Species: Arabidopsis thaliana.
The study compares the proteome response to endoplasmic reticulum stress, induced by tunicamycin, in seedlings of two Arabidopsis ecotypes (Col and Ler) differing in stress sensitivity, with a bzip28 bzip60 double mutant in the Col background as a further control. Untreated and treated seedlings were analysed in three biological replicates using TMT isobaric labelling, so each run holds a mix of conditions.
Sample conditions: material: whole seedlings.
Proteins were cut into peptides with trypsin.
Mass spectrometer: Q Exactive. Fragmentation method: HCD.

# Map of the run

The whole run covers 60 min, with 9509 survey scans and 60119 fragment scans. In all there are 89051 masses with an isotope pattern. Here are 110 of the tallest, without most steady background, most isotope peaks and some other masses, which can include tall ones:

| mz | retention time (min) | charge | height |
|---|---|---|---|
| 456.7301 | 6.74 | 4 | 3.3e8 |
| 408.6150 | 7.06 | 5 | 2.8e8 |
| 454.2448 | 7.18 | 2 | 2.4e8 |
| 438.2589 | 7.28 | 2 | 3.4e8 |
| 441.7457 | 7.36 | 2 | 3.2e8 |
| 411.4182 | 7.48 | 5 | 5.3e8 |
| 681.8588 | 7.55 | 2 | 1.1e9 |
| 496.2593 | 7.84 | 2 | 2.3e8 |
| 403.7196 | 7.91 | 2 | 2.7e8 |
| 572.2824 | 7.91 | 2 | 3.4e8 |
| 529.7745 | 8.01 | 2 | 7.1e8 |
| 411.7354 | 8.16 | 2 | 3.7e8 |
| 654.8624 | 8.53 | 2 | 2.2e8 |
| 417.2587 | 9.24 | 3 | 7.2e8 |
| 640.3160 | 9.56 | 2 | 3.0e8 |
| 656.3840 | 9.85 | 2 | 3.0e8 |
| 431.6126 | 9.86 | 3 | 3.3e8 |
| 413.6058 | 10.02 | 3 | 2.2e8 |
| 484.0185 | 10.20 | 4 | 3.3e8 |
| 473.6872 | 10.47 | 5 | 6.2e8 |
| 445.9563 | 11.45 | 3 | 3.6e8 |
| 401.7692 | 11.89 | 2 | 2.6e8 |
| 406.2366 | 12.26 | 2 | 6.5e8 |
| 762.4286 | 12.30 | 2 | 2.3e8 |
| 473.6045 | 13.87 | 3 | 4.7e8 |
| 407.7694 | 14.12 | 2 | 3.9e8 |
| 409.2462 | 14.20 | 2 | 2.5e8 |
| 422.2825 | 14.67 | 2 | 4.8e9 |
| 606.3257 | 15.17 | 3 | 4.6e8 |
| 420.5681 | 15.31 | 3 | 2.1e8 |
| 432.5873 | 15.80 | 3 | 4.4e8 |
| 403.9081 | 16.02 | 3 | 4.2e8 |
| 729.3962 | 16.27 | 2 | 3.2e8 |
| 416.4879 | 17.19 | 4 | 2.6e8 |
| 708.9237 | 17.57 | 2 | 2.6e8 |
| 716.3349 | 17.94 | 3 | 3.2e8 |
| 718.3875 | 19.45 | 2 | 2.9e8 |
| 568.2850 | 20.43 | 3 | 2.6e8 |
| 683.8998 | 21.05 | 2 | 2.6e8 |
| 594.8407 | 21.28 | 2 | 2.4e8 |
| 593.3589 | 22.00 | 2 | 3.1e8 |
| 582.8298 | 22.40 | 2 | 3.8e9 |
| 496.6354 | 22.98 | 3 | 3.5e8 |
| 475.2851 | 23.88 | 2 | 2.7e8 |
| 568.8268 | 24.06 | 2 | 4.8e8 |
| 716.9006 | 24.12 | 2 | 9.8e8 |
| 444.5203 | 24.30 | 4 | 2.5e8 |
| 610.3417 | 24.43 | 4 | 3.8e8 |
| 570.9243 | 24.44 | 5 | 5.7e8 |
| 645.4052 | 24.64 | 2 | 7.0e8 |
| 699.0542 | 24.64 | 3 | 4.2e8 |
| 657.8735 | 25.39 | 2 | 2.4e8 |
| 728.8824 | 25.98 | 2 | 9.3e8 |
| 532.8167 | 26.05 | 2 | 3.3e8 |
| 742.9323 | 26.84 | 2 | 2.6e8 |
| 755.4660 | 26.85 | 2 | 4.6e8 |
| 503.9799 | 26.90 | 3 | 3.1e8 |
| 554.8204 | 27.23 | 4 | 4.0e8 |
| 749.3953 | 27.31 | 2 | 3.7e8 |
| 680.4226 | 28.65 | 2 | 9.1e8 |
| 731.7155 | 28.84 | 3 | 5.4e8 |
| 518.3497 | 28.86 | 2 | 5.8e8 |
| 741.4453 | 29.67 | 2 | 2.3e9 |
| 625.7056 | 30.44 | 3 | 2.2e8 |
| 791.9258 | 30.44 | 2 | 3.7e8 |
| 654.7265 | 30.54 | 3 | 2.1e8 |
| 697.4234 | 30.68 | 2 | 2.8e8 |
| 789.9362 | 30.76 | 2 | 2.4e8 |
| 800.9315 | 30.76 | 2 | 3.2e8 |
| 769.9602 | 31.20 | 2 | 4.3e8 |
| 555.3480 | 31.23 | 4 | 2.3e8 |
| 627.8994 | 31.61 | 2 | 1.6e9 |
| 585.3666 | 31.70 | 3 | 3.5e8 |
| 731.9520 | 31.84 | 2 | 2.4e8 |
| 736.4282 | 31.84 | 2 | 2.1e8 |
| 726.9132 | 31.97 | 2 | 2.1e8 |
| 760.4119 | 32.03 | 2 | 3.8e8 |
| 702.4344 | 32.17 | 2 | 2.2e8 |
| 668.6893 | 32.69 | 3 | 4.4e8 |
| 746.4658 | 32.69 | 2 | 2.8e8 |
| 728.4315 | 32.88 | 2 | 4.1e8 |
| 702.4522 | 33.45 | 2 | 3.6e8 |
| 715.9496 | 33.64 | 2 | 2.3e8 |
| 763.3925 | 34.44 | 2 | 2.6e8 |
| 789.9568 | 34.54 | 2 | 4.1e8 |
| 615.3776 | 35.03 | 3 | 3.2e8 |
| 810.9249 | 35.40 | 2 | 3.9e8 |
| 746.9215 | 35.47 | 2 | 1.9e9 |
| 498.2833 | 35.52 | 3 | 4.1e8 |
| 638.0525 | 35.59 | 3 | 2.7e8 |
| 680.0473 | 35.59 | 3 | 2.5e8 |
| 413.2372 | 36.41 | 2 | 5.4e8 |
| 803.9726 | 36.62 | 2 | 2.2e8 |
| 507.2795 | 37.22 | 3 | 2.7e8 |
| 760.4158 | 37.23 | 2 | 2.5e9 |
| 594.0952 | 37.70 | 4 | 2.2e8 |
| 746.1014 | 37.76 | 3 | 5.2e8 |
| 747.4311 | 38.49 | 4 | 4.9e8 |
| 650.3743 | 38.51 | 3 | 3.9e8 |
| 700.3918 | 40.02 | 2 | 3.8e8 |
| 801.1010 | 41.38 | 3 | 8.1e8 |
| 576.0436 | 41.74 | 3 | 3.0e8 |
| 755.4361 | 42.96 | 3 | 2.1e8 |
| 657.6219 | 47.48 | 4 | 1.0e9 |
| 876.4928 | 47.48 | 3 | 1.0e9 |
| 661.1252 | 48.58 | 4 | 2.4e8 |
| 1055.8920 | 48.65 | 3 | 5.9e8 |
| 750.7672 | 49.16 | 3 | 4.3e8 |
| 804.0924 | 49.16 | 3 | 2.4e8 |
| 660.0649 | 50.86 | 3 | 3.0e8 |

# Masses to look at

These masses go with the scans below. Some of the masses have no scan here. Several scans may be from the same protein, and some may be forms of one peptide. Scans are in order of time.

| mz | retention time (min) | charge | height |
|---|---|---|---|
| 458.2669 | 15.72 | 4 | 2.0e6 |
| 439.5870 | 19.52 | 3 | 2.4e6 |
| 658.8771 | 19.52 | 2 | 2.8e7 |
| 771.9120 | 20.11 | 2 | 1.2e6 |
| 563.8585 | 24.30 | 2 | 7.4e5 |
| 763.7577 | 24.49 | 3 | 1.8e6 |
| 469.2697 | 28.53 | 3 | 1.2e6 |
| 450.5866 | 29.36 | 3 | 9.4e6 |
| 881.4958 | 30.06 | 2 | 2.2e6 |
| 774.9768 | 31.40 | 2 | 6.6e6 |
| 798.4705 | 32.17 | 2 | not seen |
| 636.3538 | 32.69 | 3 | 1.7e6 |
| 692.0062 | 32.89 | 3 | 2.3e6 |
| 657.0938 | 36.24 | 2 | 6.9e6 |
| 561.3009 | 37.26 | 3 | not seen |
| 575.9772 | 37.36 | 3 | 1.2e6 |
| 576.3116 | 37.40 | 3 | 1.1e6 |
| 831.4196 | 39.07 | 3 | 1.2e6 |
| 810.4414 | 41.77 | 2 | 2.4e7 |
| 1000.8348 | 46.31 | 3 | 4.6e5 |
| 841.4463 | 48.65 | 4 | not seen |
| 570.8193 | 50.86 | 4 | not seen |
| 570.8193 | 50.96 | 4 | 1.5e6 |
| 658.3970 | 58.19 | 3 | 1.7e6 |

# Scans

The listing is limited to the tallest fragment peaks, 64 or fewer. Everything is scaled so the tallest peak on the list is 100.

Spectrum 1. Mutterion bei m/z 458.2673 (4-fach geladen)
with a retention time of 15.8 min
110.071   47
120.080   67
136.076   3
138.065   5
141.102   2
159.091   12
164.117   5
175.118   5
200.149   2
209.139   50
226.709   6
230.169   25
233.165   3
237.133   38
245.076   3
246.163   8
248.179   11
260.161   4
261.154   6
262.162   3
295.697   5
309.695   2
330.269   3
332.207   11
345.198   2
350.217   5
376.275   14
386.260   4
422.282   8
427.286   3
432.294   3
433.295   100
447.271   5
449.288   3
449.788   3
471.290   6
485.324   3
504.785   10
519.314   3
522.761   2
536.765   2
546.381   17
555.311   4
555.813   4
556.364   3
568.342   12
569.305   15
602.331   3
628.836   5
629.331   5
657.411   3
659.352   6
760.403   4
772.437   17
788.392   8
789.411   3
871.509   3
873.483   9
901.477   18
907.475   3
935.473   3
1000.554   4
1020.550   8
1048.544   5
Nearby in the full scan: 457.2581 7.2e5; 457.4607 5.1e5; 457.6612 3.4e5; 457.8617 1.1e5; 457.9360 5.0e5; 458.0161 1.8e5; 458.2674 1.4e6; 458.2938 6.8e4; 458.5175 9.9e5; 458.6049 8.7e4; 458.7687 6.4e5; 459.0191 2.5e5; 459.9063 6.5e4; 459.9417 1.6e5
Interpreted peaks:
ion	m/z
y1	376.275
y2	433.295
y3	546.381
b2	237.133
b3	350.217
b6(2+)	447.271
b7(2+)	504.785
b8(2+)	569.305
b3-H2O	332.207
a2	209.139
FI-CO internal	233.165
DE internal	245.076
FI internal	261.154
EK[+229.1629]D internal	602.331
IGEK[+229.1629] internal	657.411
GEK[+229.1629]D internal	659.352
H immonium	110.071
F immonium	120.080
whole tag	230.169
Best candidate: HVIGEK[+229.1629]DEFIGK[+229.1629], 0.99
From: Triosephosphate isomerase, chloroplastic (TIM, Q9SKP6)

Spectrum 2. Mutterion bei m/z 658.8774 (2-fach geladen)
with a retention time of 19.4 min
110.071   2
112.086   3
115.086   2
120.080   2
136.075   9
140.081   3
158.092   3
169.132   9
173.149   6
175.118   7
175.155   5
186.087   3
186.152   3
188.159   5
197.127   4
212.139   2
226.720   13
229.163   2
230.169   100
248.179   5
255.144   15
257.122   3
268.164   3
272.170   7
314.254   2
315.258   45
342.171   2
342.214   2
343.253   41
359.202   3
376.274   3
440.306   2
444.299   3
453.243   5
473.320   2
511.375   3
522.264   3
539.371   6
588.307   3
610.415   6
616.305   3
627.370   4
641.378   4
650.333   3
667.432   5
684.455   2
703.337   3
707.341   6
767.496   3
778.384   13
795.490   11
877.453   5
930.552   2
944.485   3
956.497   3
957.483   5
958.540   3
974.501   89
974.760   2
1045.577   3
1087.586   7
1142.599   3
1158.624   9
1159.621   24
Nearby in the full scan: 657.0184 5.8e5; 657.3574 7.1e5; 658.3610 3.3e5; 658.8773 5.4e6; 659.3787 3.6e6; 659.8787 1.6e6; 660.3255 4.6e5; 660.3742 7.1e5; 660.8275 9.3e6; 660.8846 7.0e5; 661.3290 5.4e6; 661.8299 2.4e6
Interpreted peaks:
ion	m/z
y1	175.118
y2	272.170
y3	359.202
y4	522.264
y5	650.333
y6	707.341
y7	778.384
y8	877.453
y9	974.501
b1	343.253
b2	440.306
b3	539.371
b4	610.415
b5	667.432
b6	795.490
b7	958.540
b8	1045.577
y1-NH3	158.092
y2-NH3	255.144
y3-NH3	342.171
y9-H2O	956.497
y9-NH3	957.483
a1	315.258
a3	511.375
a6	767.496
a7	930.552
PV-CO internal	169.132
GQ internal	186.087
PV internal	197.127
AGQ internal	257.122
PVA internal	268.164
PVAGQ internal	453.243
PVAGQY internal	616.305
R-NH3 immonium	112.086
Y immonium	136.075
whole tag	230.169
Best candidate: [+229.1629]-LPVAGQYSPR, 0.99
From: 6-phosphogluconate dehydrogenase, decarboxylating 3, chloroplastic (PGD3, Q9FFR3)

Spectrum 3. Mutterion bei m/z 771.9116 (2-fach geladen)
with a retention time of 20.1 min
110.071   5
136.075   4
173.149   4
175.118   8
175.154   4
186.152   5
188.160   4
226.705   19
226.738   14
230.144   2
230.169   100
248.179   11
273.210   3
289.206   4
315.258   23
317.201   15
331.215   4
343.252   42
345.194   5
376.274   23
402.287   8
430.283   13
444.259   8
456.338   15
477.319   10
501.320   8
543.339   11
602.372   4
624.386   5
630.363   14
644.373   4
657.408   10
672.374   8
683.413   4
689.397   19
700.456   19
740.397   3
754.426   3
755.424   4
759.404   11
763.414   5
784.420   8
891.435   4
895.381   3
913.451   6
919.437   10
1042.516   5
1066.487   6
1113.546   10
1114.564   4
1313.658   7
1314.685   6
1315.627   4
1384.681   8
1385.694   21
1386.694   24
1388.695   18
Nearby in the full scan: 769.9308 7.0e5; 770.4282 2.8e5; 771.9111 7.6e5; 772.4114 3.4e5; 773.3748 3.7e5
Interpreted peaks:
ion	m/z
y1	376.274
y2	477.319
y3	624.386
y4	784.420
y5	913.451
y6	1042.516
y7	1113.546
b1	317.201
b2	430.283
b3	501.320
b4	630.363
b5	759.404
b6	919.437
b7	1066.487
a1	289.206
a2	402.287
a4	602.372
a6	891.435
whole tag	230.169
y7 iso1	1114.564
Best candidate: [+229.1629]-SIAEEC[+57.0215]FTK[+229.1629], 0.50; alternatively [+229.1629]-SLAEEC[+57.0215]FTK[+229.1629], 0.50
Leucine and isoleucine cannot be told apart here.
From: Uncharacterized protein (At4g37330, A0A654FWD7)

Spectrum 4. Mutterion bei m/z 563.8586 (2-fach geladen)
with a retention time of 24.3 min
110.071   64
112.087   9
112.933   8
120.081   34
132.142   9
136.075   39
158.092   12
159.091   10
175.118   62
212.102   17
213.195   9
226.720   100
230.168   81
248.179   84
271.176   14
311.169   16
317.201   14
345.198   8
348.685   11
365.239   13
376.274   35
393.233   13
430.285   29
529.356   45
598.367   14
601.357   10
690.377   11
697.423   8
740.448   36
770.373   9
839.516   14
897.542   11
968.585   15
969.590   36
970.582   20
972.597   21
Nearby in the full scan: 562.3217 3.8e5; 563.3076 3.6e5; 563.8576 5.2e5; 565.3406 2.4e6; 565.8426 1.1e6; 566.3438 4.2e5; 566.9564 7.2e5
Interpreted peaks:
ion	m/z
y1	175.118
y5	598.367
b1	317.201
b2	430.285
b3	529.356
b5	740.448
b6	839.516
y1-NH3	158.092
y2-NH3	271.176
VPN internal	311.169
R-NH3 immonium	112.087
whole tag	230.168
Best candidate: [+229.1629]-SIVPNVIR, 0.99
From: hypothetical protein (AT9943_LOCUS11197, A0A7G2EN65)

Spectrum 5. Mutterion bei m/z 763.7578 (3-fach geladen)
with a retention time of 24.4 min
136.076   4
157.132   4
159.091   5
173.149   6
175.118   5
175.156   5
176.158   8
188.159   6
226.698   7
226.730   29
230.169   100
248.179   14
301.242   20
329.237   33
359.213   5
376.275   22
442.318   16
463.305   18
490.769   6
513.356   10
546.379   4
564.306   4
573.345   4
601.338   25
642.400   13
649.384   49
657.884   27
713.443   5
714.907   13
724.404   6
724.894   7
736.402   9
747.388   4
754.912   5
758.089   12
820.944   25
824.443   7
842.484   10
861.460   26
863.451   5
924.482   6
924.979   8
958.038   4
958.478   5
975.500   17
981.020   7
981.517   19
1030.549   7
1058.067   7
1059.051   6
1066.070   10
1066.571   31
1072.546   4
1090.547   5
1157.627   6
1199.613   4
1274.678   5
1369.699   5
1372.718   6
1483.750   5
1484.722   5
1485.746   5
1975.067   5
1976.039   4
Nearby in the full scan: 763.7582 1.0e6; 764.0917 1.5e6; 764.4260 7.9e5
Interpreted peaks:
ion	m/z
y1	376.275
y2	463.305
y3	649.384
y5	861.460
y6	975.500
y7	1090.547
y8(2+)	724.404
y10(2+)	824.443
y12(2+)	924.482
y13(2+)	981.020
b1	329.237
b2	442.318
b3	513.356
b4	642.400
b5	713.443
b6	842.484
b8(2+)	657.884
b9(2+)	714.907
b11(2+)	820.944
y4-NH3	747.388
y6-NH3	958.478
y7-H2O	1072.546
b10-NH3(2+)	754.912
a1	301.242
precursor-NH3(3+)	758.089
W immonium	159.091
whole tag	230.169
y8(2+) iso1	724.894
y12(2+) iso1	924.979
Best candidate: [+229.1629]-VLAEAEK[+229.1629]DNPDWSK[+229.1629], 0.99
From: Proline-rich cell wall protein-like (At5g53330, Q8LG11)

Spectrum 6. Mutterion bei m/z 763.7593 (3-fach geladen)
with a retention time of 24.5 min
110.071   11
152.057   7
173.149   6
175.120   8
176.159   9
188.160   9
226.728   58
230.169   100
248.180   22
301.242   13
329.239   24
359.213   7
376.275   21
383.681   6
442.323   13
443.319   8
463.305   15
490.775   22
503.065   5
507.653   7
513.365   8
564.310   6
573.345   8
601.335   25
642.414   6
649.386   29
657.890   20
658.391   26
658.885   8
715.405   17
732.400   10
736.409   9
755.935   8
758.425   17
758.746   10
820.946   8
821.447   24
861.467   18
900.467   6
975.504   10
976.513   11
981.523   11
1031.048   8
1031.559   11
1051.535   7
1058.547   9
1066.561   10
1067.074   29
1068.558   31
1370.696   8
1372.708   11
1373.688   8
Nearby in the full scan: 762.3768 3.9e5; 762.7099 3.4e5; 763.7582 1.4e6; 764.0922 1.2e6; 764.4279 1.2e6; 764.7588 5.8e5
Same precursor as scan 5 and at about the same time. The peaks in common include that scan's b4, b8(2+), b11(2+), y1, y2, y3, y5 and y6.
Interpreted peaks:
ion	m/z
y1	376.275
y2	463.305
y3	649.386
y5	861.467
y6	975.504
b1	329.239
b2	442.323
b3	513.365
b4	642.414
b8(2+)	657.890
b11(2+)	820.946
y8-H2O(2+)	715.405
a1	301.242
whole tag	230.169
b2 iso1	443.319
b8(2+) iso1	658.391
b8(2+) iso2	658.885
y6 iso1	976.513
Best candidate: [+229.1629]-VLAEAEK[+229.1629]DNPDWSK[+229.1629], 0.99
From: Proline-rich cell wall protein-like (At5g53330, Q8LG11)

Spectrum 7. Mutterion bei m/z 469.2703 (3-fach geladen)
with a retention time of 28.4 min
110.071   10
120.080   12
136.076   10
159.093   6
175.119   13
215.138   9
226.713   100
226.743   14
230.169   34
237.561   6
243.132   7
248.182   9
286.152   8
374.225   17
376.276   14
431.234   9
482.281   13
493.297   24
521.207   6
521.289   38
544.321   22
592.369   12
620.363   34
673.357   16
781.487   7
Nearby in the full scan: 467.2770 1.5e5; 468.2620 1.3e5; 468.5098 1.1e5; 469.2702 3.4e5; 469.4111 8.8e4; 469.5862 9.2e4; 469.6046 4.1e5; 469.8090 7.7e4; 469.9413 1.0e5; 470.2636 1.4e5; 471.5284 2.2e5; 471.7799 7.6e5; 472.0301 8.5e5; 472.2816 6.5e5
Interpreted peaks:
ion	m/z
y1	175.119
y3	431.234
y4	544.321
y5	673.357
b2	374.225
b3	521.289
b4	620.363
y2-NH3	286.152
a3	493.297
a4	592.369
LE-CO internal	215.138
LE internal	243.132
F immonium	120.080
whole tag	230.169
Best candidate: [+229.1629]-GSFVLELQQR, 0.99
From: AP-1 complex subunit gamma-2 (At1g60070, Q9ZUI6)

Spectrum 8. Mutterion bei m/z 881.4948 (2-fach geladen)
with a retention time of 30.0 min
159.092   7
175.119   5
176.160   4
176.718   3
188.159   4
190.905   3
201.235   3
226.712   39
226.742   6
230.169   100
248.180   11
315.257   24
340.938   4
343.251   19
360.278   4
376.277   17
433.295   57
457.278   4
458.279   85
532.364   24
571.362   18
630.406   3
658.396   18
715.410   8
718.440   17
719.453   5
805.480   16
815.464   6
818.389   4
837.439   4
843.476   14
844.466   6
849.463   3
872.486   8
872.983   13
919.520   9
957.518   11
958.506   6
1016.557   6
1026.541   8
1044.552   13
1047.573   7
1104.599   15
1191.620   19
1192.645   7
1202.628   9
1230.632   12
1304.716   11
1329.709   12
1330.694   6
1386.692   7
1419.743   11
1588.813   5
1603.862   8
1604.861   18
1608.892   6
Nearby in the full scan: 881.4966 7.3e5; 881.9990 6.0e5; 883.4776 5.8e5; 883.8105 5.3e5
Interpreted peaks:
ion	m/z
y1	376.277
y2	433.295
y3	532.364
y4	718.440
y5	805.480
y6	919.520
y7	1047.573
y8	1104.599
y9	1191.620
y10	1304.716
y11	1419.743
b1	343.251
b2	458.279
b3	571.362
b4	658.396
b5	715.410
b6	843.476
b7	957.518
b8	1044.552
b9	1230.632
b10	1329.709
b8-H2O	1026.541
a1	315.257
a4	630.406
a8	1016.557
a9	1202.628
precursor-H2O(2+)	872.486
precursor-NH3(2+)	872.983
W immonium	159.092
whole tag	230.169
y4 iso1	719.453
b6 iso1	844.466
b7 iso1	958.506
b10 iso1	1330.694
Best candidate: [+229.1629]-IDISGQNSWVGK[+229.1629], 0.99
From: Triosephosphate isomerase, chloroplastic (TIM, Q9SKP6)

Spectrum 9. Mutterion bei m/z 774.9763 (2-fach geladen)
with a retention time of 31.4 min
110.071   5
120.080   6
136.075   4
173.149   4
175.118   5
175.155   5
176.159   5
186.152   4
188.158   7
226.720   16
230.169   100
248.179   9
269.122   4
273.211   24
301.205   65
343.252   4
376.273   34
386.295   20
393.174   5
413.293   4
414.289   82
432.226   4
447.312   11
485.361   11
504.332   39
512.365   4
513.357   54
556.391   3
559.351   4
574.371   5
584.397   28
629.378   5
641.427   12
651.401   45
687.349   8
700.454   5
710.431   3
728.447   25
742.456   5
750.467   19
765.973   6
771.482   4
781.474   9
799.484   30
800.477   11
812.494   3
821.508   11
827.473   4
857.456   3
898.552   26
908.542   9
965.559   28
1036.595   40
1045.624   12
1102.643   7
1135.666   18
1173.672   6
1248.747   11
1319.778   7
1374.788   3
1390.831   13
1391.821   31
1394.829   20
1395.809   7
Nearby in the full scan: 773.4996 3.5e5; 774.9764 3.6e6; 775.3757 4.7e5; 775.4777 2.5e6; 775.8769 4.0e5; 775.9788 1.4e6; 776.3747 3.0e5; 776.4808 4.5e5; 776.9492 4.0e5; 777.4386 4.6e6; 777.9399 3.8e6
Interpreted peaks:
ion	m/z
y1	376.273
y2	447.312
y5	750.467
y6	821.508
y9(2+)	574.371
y10	1248.747
b1	301.205
b4	629.378
b5	728.447
b6	799.484
b9	1102.643
b10	1173.672
b5-H2O	710.431
b6-H2O	781.474
a1	273.211
precursor-H2O(2+)	765.973
whole tag	230.169
b6 iso1	800.477
Best candidate: [+229.1629]-ATRAVATTTAK[+229.1629], 0.85
From: PHD finger protein At3g20280 (At3g20280, Q5PNS0)

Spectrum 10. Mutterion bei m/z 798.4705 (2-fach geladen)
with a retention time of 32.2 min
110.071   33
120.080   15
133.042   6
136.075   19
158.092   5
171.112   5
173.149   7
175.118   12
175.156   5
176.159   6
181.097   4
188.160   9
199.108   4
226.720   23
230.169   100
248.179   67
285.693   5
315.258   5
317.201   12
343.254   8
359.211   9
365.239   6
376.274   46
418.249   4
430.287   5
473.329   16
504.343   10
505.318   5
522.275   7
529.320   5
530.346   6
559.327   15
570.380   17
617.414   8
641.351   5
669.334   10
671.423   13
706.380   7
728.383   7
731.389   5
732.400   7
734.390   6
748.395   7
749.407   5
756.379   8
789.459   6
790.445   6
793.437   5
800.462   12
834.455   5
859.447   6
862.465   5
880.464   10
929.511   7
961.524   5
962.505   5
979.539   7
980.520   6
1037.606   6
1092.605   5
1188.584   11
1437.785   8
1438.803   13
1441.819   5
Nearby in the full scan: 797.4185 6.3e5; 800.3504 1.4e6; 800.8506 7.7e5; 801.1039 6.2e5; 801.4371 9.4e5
Interpreted peaks:
ion	m/z
y1	376.274
y2	504.343
y3	617.414
y7	1037.606
b1	317.201
b2	430.287
b3	559.327
b4	706.380
b5	793.437
b6	880.464
b7	979.539
b8	1092.605
b6-H2O	862.465
b7-H2O	961.524
precursor-H2O(2+)	789.459
F immonium	120.080
whole tag	230.169
Best candidate: [+229.1629]-SLEFSSVIQK[+229.1629], 0.99
From: AP-1 complex subunit gamma-2 (At1g60070, Q9ZUI6)

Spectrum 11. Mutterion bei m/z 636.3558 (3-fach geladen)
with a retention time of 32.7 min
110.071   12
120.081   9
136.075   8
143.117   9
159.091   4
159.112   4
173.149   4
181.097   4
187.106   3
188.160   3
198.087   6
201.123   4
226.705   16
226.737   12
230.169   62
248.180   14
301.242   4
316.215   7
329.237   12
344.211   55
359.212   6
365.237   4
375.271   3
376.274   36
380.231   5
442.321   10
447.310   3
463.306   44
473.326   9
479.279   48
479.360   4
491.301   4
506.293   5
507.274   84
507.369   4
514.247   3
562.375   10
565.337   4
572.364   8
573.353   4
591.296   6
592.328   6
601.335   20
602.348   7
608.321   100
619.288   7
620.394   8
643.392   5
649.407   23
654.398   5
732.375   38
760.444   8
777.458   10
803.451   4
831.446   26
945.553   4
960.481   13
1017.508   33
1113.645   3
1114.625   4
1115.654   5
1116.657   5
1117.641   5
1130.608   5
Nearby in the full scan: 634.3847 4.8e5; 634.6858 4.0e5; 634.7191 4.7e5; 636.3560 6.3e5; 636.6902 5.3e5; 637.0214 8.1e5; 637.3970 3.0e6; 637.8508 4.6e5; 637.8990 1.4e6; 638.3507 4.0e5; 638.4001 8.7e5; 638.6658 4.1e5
Interpreted peaks:
ion	m/z
y1	376.274
y2	463.306
y3	562.375
y4	649.407
y5	777.458
b1	359.212
b3	601.335
b4	732.375
b5	831.446
b6	960.481
b7	1017.508
b8	1130.608
y5-NH3	760.444
y5-H2O(2+)	380.231
a5	803.451
whole tag	230.169
b3 iso1	602.348
Best candidate: [+229.1629]-ELEMVEGIQSVSK[+229.1629], 0.99
From: F13K23.5 protein (F13K23.5, Q9LPW9)

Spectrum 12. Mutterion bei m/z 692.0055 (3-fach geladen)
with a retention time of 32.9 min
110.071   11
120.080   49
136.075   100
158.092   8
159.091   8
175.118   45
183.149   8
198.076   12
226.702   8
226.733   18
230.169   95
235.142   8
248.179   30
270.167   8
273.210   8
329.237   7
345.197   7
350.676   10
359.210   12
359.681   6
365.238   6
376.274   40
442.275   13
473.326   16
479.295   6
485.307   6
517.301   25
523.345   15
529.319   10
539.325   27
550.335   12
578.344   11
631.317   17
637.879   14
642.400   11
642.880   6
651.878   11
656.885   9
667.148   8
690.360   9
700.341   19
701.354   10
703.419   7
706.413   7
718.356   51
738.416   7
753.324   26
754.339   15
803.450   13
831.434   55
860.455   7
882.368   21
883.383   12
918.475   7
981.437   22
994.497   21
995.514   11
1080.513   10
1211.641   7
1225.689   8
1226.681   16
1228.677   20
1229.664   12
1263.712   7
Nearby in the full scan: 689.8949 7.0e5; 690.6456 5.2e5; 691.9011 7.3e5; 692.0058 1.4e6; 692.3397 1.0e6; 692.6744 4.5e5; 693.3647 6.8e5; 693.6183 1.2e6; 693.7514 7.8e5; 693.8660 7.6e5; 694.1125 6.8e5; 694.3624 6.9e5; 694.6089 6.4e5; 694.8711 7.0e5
Interpreted peaks:
ion	m/z
y1	175.118
y6	753.324
y7	882.368
y8	981.437
y9	1080.513
b4	631.317
b5	718.356
b6	831.434
b7	994.497
y1-NH3	158.092
b5-H2O	700.341
a5	690.360
a6	803.450
F immonium	120.080
Y immonium	136.075
whole tag	230.169
b5-H2O iso1	701.354
y6 iso1	754.339
y7 iso1	883.383
b7 iso1	995.514
Best candidate: [+229.1629]-SAENSLYVVEGMQFDR, 0.99
From: Chaperonin 60 subunit beta 3, chloroplastic (CPN60B3, C0Z361)

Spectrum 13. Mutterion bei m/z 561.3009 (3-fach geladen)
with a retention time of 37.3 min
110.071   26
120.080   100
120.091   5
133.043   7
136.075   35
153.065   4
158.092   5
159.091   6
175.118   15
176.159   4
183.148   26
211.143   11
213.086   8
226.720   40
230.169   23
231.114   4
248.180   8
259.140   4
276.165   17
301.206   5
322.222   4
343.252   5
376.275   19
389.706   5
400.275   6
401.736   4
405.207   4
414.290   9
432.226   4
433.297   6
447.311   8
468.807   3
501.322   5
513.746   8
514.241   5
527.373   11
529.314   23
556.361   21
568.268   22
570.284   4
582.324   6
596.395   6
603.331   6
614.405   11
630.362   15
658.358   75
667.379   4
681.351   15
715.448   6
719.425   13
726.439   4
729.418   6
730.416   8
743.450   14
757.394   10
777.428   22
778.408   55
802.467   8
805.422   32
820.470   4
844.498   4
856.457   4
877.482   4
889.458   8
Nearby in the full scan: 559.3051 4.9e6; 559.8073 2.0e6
Interpreted peaks:
ion	m/z
y1	175.118
y2	276.165
y3	405.207
y4	568.268
y5	681.351
y6	778.408
y6(2+)	389.706
y7	877.482
b2	400.275
b3	529.314
b4	658.358
b5	805.422
y1-NH3	158.092
y2-NH3	259.140
a3	501.322
a4	630.362
a5	777.428
PI-CO internal	183.148
PI internal	211.143
F immonium	120.080
Y immonium	136.075
whole tag	230.169
Best candidate: [+229.1629]-GLEEFVPIYETR, 0.99
From: hypothetical protein (AT9943_LOCUS11197, A0A7G2EN65)

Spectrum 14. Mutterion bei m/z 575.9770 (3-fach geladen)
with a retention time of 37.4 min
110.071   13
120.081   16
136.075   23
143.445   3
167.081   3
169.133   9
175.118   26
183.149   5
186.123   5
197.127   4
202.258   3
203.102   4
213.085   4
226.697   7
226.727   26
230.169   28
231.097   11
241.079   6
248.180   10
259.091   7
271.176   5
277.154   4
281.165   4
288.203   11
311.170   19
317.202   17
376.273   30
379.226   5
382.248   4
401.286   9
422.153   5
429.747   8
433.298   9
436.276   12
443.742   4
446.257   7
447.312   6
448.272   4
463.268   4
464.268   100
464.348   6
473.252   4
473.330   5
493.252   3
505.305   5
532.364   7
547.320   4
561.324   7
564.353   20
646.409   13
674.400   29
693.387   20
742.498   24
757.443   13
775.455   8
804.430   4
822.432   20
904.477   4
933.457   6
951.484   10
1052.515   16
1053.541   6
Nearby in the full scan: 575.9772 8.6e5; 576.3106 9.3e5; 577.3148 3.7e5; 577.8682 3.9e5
Interpreted peaks:
ion	m/z
y1	175.118
y2	288.203
y3	401.286
y4	564.353
y5	693.387
y6	822.432
y7	951.484
y8	1052.515
b1	317.202
b2	464.268
b3	561.324
b4	674.400
b5	775.455
b6	904.477
y2-NH3	271.176
y4-NH3	547.320
y6-H2O	804.430
y7-H2O	933.457
b2-H2O	446.257
b5-H2O	757.443
a2	436.276
a4	646.409
TE-CO internal	203.102
TE-H2O internal	213.085
TE internal	231.097
EE-H2O internal	241.079
EE internal	259.091
YI internal	277.154
EEY internal	422.153
F immonium	120.081
Y immonium	136.075
whole tag	230.169
Best candidate: [+229.1629]-SFPLTEEEYILR, 0.99
From: Uncharacterized protein (Q9LT18)

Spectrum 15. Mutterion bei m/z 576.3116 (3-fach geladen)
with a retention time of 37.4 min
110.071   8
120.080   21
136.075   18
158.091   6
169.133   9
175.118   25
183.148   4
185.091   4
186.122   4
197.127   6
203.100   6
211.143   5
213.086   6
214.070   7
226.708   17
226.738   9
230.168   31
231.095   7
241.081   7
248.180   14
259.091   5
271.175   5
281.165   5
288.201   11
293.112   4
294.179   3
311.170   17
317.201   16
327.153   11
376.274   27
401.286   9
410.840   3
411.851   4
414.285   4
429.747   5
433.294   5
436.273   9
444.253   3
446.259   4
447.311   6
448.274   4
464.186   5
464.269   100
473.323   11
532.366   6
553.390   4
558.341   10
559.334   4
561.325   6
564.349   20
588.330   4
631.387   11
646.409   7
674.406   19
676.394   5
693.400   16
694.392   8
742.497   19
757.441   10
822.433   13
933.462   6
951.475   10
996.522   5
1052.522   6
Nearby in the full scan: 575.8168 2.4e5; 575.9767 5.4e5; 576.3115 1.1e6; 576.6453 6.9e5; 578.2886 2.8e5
Interpreted peaks:
ion	m/z
y1	175.118
y2	288.201
y3	401.286
y4	564.349
y6	822.433
y7	951.475
y8	1052.522
b1	317.201
b2	464.269
b3	561.325
b4	674.406
y1-NH3	158.091
y2-NH3	271.175
y7-H2O	933.462
b2-H2O	446.259
b5-H2O	757.441
a2	436.273
a4	646.409
PL-CO internal	183.148
TE-CO internal	203.100
PL internal	211.143
TE-H2O internal	213.086
TE internal	231.095
EE-H2O internal	241.081
EE internal	259.091
EY internal	293.112
F immonium	120.080
Y immonium	136.075
whole tag	230.168
Best candidate: [+229.1629]-SFPLTEEEYILR as its M+1 isotope, 0.99
From: Uncharacterized protein (Q9LT18)

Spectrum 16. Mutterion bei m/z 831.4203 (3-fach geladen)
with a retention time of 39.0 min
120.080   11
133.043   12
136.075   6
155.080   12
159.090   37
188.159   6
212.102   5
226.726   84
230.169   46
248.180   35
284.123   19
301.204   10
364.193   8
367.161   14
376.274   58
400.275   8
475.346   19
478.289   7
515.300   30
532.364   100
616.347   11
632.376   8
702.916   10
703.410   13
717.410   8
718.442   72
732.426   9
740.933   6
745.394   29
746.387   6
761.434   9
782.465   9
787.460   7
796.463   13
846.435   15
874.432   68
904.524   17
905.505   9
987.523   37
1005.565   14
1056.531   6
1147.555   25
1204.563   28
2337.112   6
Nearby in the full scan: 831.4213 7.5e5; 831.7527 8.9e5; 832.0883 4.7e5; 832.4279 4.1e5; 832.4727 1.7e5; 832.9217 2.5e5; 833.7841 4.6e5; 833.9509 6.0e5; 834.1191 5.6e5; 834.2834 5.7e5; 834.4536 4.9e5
Interpreted peaks:
ion	m/z
y1	376.274
y2	475.346
y3	532.364
y4	718.442
y5	904.524
y6	1005.565
b1	301.204
b2	400.275
b3	515.300
b4	616.347
b5	745.394
b6	874.432
b7	987.523
b8	1147.555
b9	1204.563
a6	846.435
GP internal	155.080
GPG internal	212.102
PGE internal	284.123
C(cam) immonium	133.043
W immonium	159.090
whole tag	230.169
b5 iso1	746.387
Best candidate: [+229.1629]-AVDTEELC[+57.0215]GPGETWWGVK[+229.1629], 0.99
From: hypothetical protein (AT9943_LOCUS11197, A0A7G2EN65)

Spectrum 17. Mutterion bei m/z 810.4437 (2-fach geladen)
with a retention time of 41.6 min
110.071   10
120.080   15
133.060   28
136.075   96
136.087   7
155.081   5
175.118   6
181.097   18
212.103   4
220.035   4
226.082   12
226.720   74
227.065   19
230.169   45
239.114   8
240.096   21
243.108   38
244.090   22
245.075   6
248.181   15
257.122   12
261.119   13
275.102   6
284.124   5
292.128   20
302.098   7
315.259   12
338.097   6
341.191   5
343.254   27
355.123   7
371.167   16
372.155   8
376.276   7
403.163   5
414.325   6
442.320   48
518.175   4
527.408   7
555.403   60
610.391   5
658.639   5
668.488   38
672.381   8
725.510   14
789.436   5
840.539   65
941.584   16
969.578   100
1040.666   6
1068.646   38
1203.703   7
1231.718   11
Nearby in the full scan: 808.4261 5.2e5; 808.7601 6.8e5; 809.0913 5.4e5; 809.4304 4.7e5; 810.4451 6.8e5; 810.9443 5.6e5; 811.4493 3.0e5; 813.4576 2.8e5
Interpreted peaks: no assignments
Best candidate: unknown

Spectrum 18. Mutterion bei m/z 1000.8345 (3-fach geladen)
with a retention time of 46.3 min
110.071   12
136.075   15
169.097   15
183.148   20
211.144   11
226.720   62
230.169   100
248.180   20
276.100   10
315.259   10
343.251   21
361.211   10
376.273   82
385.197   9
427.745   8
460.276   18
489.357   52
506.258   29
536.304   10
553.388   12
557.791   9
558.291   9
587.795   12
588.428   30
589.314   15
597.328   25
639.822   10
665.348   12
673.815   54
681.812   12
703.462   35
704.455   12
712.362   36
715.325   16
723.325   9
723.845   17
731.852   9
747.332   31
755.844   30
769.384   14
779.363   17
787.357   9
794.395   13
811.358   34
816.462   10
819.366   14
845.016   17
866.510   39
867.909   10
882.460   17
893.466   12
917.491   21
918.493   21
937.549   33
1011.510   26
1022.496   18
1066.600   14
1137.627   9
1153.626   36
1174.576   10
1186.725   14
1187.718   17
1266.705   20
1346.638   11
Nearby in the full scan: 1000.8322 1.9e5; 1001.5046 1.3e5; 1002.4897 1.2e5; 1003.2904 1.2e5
Interpreted peaks:
ion	m/z
y1	376.273
y2	489.357
y3	588.428
y4	703.462
y5	866.510
y6	937.549
y7	1066.600
y8	1153.626
y9	1266.705
b1	361.211
b2	460.276
b3	597.328
b4	712.362
b5	769.384
b5(2+)	385.197
b6	882.460
b7	1011.510
b7(2+)	506.258
b8	1174.576
b8(2+)	587.795
b10	1346.638
b10(2+)	673.815
b11(2+)	747.332
b12(2+)	811.358
b13(2+)	867.909
M[+15.9949]Q internal	276.100
H immonium	110.071
Y immonium	136.075
whole tag	230.169
y4 iso1	704.455
Best candidate: [+229.1629]-MVHN[+0.9840]GIEYGDM[+15.9949]QLISEAYDVLK[+229.1629], 0.99
From: 6-phosphogluconate dehydrogenase, decarboxylating 3, chloroplastic (PGD3, Q9FFR3) (or a close relative)

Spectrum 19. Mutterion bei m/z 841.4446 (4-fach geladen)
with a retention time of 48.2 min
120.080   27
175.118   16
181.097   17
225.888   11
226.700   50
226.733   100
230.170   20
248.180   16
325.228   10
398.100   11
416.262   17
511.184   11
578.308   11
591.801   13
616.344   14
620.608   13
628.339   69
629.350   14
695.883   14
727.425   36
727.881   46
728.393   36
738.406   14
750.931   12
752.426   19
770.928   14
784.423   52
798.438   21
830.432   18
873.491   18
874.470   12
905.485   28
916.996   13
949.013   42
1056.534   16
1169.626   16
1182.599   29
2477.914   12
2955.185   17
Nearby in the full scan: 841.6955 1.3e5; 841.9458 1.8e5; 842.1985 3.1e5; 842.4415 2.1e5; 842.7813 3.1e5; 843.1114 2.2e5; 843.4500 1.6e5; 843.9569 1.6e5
Interpreted peaks:
ion	m/z
y1	175.118
y3	416.262
y5	628.339
y7	798.438
y9	1056.534
y10	1169.626
b5(2+)	578.308
b8(2+)	727.881
b9(2+)	784.423
b11(2+)	905.485
b12(2+)	949.013
K[+229.1629]EE internal	616.344
whole tag	230.170
y5 iso1	629.350
b8(2+) iso1	728.393
Best candidate: [+229.1629]-M[+15.9949]K[+229.1629]EEYLEGLLESPTVIEEAVPDQLR, 0.99
From: Probable plastid-lipid-associated protein 9, chloroplastic (PAP9, Q9M2P7)

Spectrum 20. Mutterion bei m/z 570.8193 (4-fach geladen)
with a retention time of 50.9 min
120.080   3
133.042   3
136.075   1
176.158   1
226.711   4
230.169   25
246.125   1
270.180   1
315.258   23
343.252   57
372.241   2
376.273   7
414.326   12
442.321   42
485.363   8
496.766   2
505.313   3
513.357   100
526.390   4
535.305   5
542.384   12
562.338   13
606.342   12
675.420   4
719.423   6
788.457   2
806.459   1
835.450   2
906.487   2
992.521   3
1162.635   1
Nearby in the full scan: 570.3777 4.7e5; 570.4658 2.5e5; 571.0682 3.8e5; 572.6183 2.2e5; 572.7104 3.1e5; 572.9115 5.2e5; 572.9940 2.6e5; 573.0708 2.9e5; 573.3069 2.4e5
Interpreted peaks:
ion	m/z
y1	376.273
y2	505.313
y3	562.338
y4	675.420
y5	835.450
y6	906.487
b2	372.241
b3	535.305
b4	606.342
b5	719.423
b6	806.459
b8	992.521
b10	1162.635
C(cam) immonium	133.042
Y immonium	136.075
whole tag	230.169
Best candidate: [+229.1629]-AAYALSEGLGVIAC[+57.0215]IGEK[+229.1629], 0.99
From: Triosephosphate isomerase, chloroplastic (TIM, Q9SKP6)

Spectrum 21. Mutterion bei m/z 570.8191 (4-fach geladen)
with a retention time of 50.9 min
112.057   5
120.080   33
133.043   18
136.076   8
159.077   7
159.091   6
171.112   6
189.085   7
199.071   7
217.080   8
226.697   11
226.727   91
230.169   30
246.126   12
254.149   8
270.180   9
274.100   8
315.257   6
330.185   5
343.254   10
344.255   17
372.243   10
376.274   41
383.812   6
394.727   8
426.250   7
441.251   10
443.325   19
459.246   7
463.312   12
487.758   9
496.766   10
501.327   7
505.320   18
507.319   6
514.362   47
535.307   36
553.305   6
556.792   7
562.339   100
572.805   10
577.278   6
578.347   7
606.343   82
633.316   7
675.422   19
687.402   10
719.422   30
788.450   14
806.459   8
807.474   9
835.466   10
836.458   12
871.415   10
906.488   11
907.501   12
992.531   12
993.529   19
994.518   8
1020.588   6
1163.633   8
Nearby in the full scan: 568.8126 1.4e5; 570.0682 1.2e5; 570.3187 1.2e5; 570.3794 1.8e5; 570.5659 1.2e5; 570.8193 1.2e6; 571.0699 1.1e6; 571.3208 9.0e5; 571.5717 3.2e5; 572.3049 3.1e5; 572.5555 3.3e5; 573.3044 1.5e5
Same precursor as scan 20 and at about the same time. Recurring here: scan 20's b5, b6, b8, y1, y2, y3, y4 and y6.
Interpreted peaks:
ion	m/z
y1	376.274
y2	505.320
y3	562.339
y4	675.422
y6	906.488
b2	372.243
b3	535.307
b4	606.343
b5	719.422
b6	806.459
b8	992.531
b6-H2O	788.450
a3	507.319
a4	578.347
GL internal	171.112
SE-CO internal	189.085
SE-H2O internal	199.071
SE internal	217.080
LGV internal	270.180
SEG internal	274.100
C(cam) immonium	133.043
Y immonium	136.076
whole tag	230.169
y6 iso1	907.501
Best candidate: [+229.1629]-AAYALSEGLGVIAC[+57.0215]IGEK[+229.1629], 0.99
From: Triosephosphate isomerase, chloroplastic (TIM, Q9SKP6)

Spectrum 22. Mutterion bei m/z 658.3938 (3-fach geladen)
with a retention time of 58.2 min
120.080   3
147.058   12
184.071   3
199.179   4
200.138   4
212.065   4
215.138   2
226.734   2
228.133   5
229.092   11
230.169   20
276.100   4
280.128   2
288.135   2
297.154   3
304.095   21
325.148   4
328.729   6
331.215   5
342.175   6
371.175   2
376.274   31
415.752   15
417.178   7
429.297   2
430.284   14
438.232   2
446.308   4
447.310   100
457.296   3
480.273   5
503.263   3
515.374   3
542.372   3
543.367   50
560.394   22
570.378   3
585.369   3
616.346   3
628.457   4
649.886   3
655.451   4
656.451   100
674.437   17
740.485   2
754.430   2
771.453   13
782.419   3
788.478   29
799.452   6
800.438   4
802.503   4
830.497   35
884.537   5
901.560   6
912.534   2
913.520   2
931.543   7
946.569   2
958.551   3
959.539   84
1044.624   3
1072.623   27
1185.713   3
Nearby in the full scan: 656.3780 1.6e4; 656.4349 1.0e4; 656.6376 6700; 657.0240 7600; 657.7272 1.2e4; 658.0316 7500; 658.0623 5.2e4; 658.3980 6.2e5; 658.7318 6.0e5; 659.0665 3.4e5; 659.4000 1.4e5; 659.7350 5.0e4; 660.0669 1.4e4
Interpreted peaks:
ion	m/z
y1	376.274
y5	788.478
y6	901.560
b2	430.284
b3	543.367
b6	884.537
b8	1072.623
b9	1185.713
y5-NH3	771.453
a3	515.374
a8	1044.624
whole tag	230.169
Best candidate: [+229.1629]-SLIMLPSTIGNLQK[+229.1629], 0.75
From: ADP-ribosyl cyclase/cyclic ADP-ribose hydrolase (C24_LOCUS18288, A0A5S9XTF4), if the peptide is right

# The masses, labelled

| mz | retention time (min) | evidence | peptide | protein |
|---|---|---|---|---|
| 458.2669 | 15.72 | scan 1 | HVIGEK[+229.1629]DEFIGK[+229.1629] | TIM |
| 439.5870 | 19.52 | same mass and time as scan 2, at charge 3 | [+229.1629]-LPVAGQYSPR | PGD3 |
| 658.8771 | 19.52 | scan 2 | [+229.1629]-LPVAGQYSPR | PGD3 |
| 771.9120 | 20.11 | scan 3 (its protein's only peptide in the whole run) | [+229.1629]-SIAEEC[+57.0215]FTK[+229.1629] (I or L uncertain) | Uncharacterized protein (A0A654FWD7) (rests on one peptide) |
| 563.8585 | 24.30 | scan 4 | [+229.1629]-SIVPNVIR | hypothetical protein (A0A7G2EN65) |
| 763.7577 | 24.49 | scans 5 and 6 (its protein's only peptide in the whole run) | [+229.1629]-VLAEAEK[+229.1629]DNPDWSK[+229.1629] | Proline-rich cell wall protein-like (Q8LG11) (rests on one peptide) |
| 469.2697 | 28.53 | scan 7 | [+229.1629]-GSFVLELQQR | At1g60070 |
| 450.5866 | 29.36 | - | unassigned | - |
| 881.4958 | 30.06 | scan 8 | [+229.1629]-IDISGQNSWVGK[+229.1629] | TIM |
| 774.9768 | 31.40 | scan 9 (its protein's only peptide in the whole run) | [+229.1629]-ATRAVATTTAK[+229.1629] | At3g20280 (rests on one peptide) |
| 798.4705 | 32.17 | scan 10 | [+229.1629]-SLEFSSVIQK[+229.1629] | At1g60070 |
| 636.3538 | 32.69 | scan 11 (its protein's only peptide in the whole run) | [+229.1629]-ELEMVEGIQSVSK[+229.1629] | F13K23.5 (rests on one peptide) |
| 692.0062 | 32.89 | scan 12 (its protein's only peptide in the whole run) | [+229.1629]-SAENSLYVVEGMQFDR | CPN60B3 (rests on one peptide) |
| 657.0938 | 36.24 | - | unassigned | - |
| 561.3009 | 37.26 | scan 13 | [+229.1629]-GLEEFVPIYETR | hypothetical protein (A0A7G2EN65) |
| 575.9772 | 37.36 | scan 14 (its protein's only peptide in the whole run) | [+229.1629]-SFPLTEEEYILR | Uncharacterized protein (Q9LT18) (rests on one peptide) |
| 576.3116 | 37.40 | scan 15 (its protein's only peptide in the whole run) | [+229.1629]-SFPLTEEEYILR as its M+1 isotope | Uncharacterized protein (Q9LT18) (rests on one peptide) |
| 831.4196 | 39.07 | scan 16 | [+229.1629]-AVDTEELC[+57.0215]GPGETWWGVK[+229.1629] | hypothetical protein (A0A7G2EN65) |
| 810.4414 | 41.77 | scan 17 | unassigned | - |
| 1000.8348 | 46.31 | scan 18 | [+229.1629]-MVHN[+0.9840]GIEYGDM[+15.9949]QLISEAYDVLK[+229.1629] | PGD3 (or a close relative) |
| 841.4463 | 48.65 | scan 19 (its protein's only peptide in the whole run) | [+229.1629]-M[+15.9949]K[+229.1629]EEYLEGLLESPTVIEEAVPDQLR | PAP9 (rests on one peptide) |
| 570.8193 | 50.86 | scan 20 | [+229.1629]-AAYALSEGLGVIAC[+57.0215]IGEK[+229.1629] | TIM |
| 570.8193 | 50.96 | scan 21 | [+229.1629]-AAYALSEGLGVIAC[+57.0215]IGEK[+229.1629] | TIM |
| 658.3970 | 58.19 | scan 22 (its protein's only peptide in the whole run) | [+229.1629]-SLIMLPSTIGNLQK[+229.1629] (uncertain) | ADP-ribosyl cyclase/cyclic ADP-ribose hydrolase (A0A5S9XTF4), if the peptide is right (rests on one peptide) |

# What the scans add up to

- Scans 1, 8, 20 and 21: 3 peptides of Triosephosphate isomerase, chloroplastic (TIM, Q9SKP6). These scans cover residues 119-130, 160-171 and 173-190 of its 315 residues.
- Scans 2 and 18: 2 peptides of 6-phosphogluconate dehydrogenase, decarboxylating 3, chloroplastic (PGD3, Q9FFR3). These scans cover residues 55-64 and 189-210 of its 487 residues. 1 of the peptides could also come from a close relative.
- Scans 4, 13 and 16: 3 peptides of hypothetical protein (AT9943_LOCUS11197, A0A7G2EN65). These scans cover residues 148-159, 342-359 and 463-470 of its 623 residues.
- Scans 7 and 10: 2 peptides of AP-1 complex subunit gamma-2 (At1g60070, Q9ZUI6). These scans cover residues 559-578 of its 862 residues.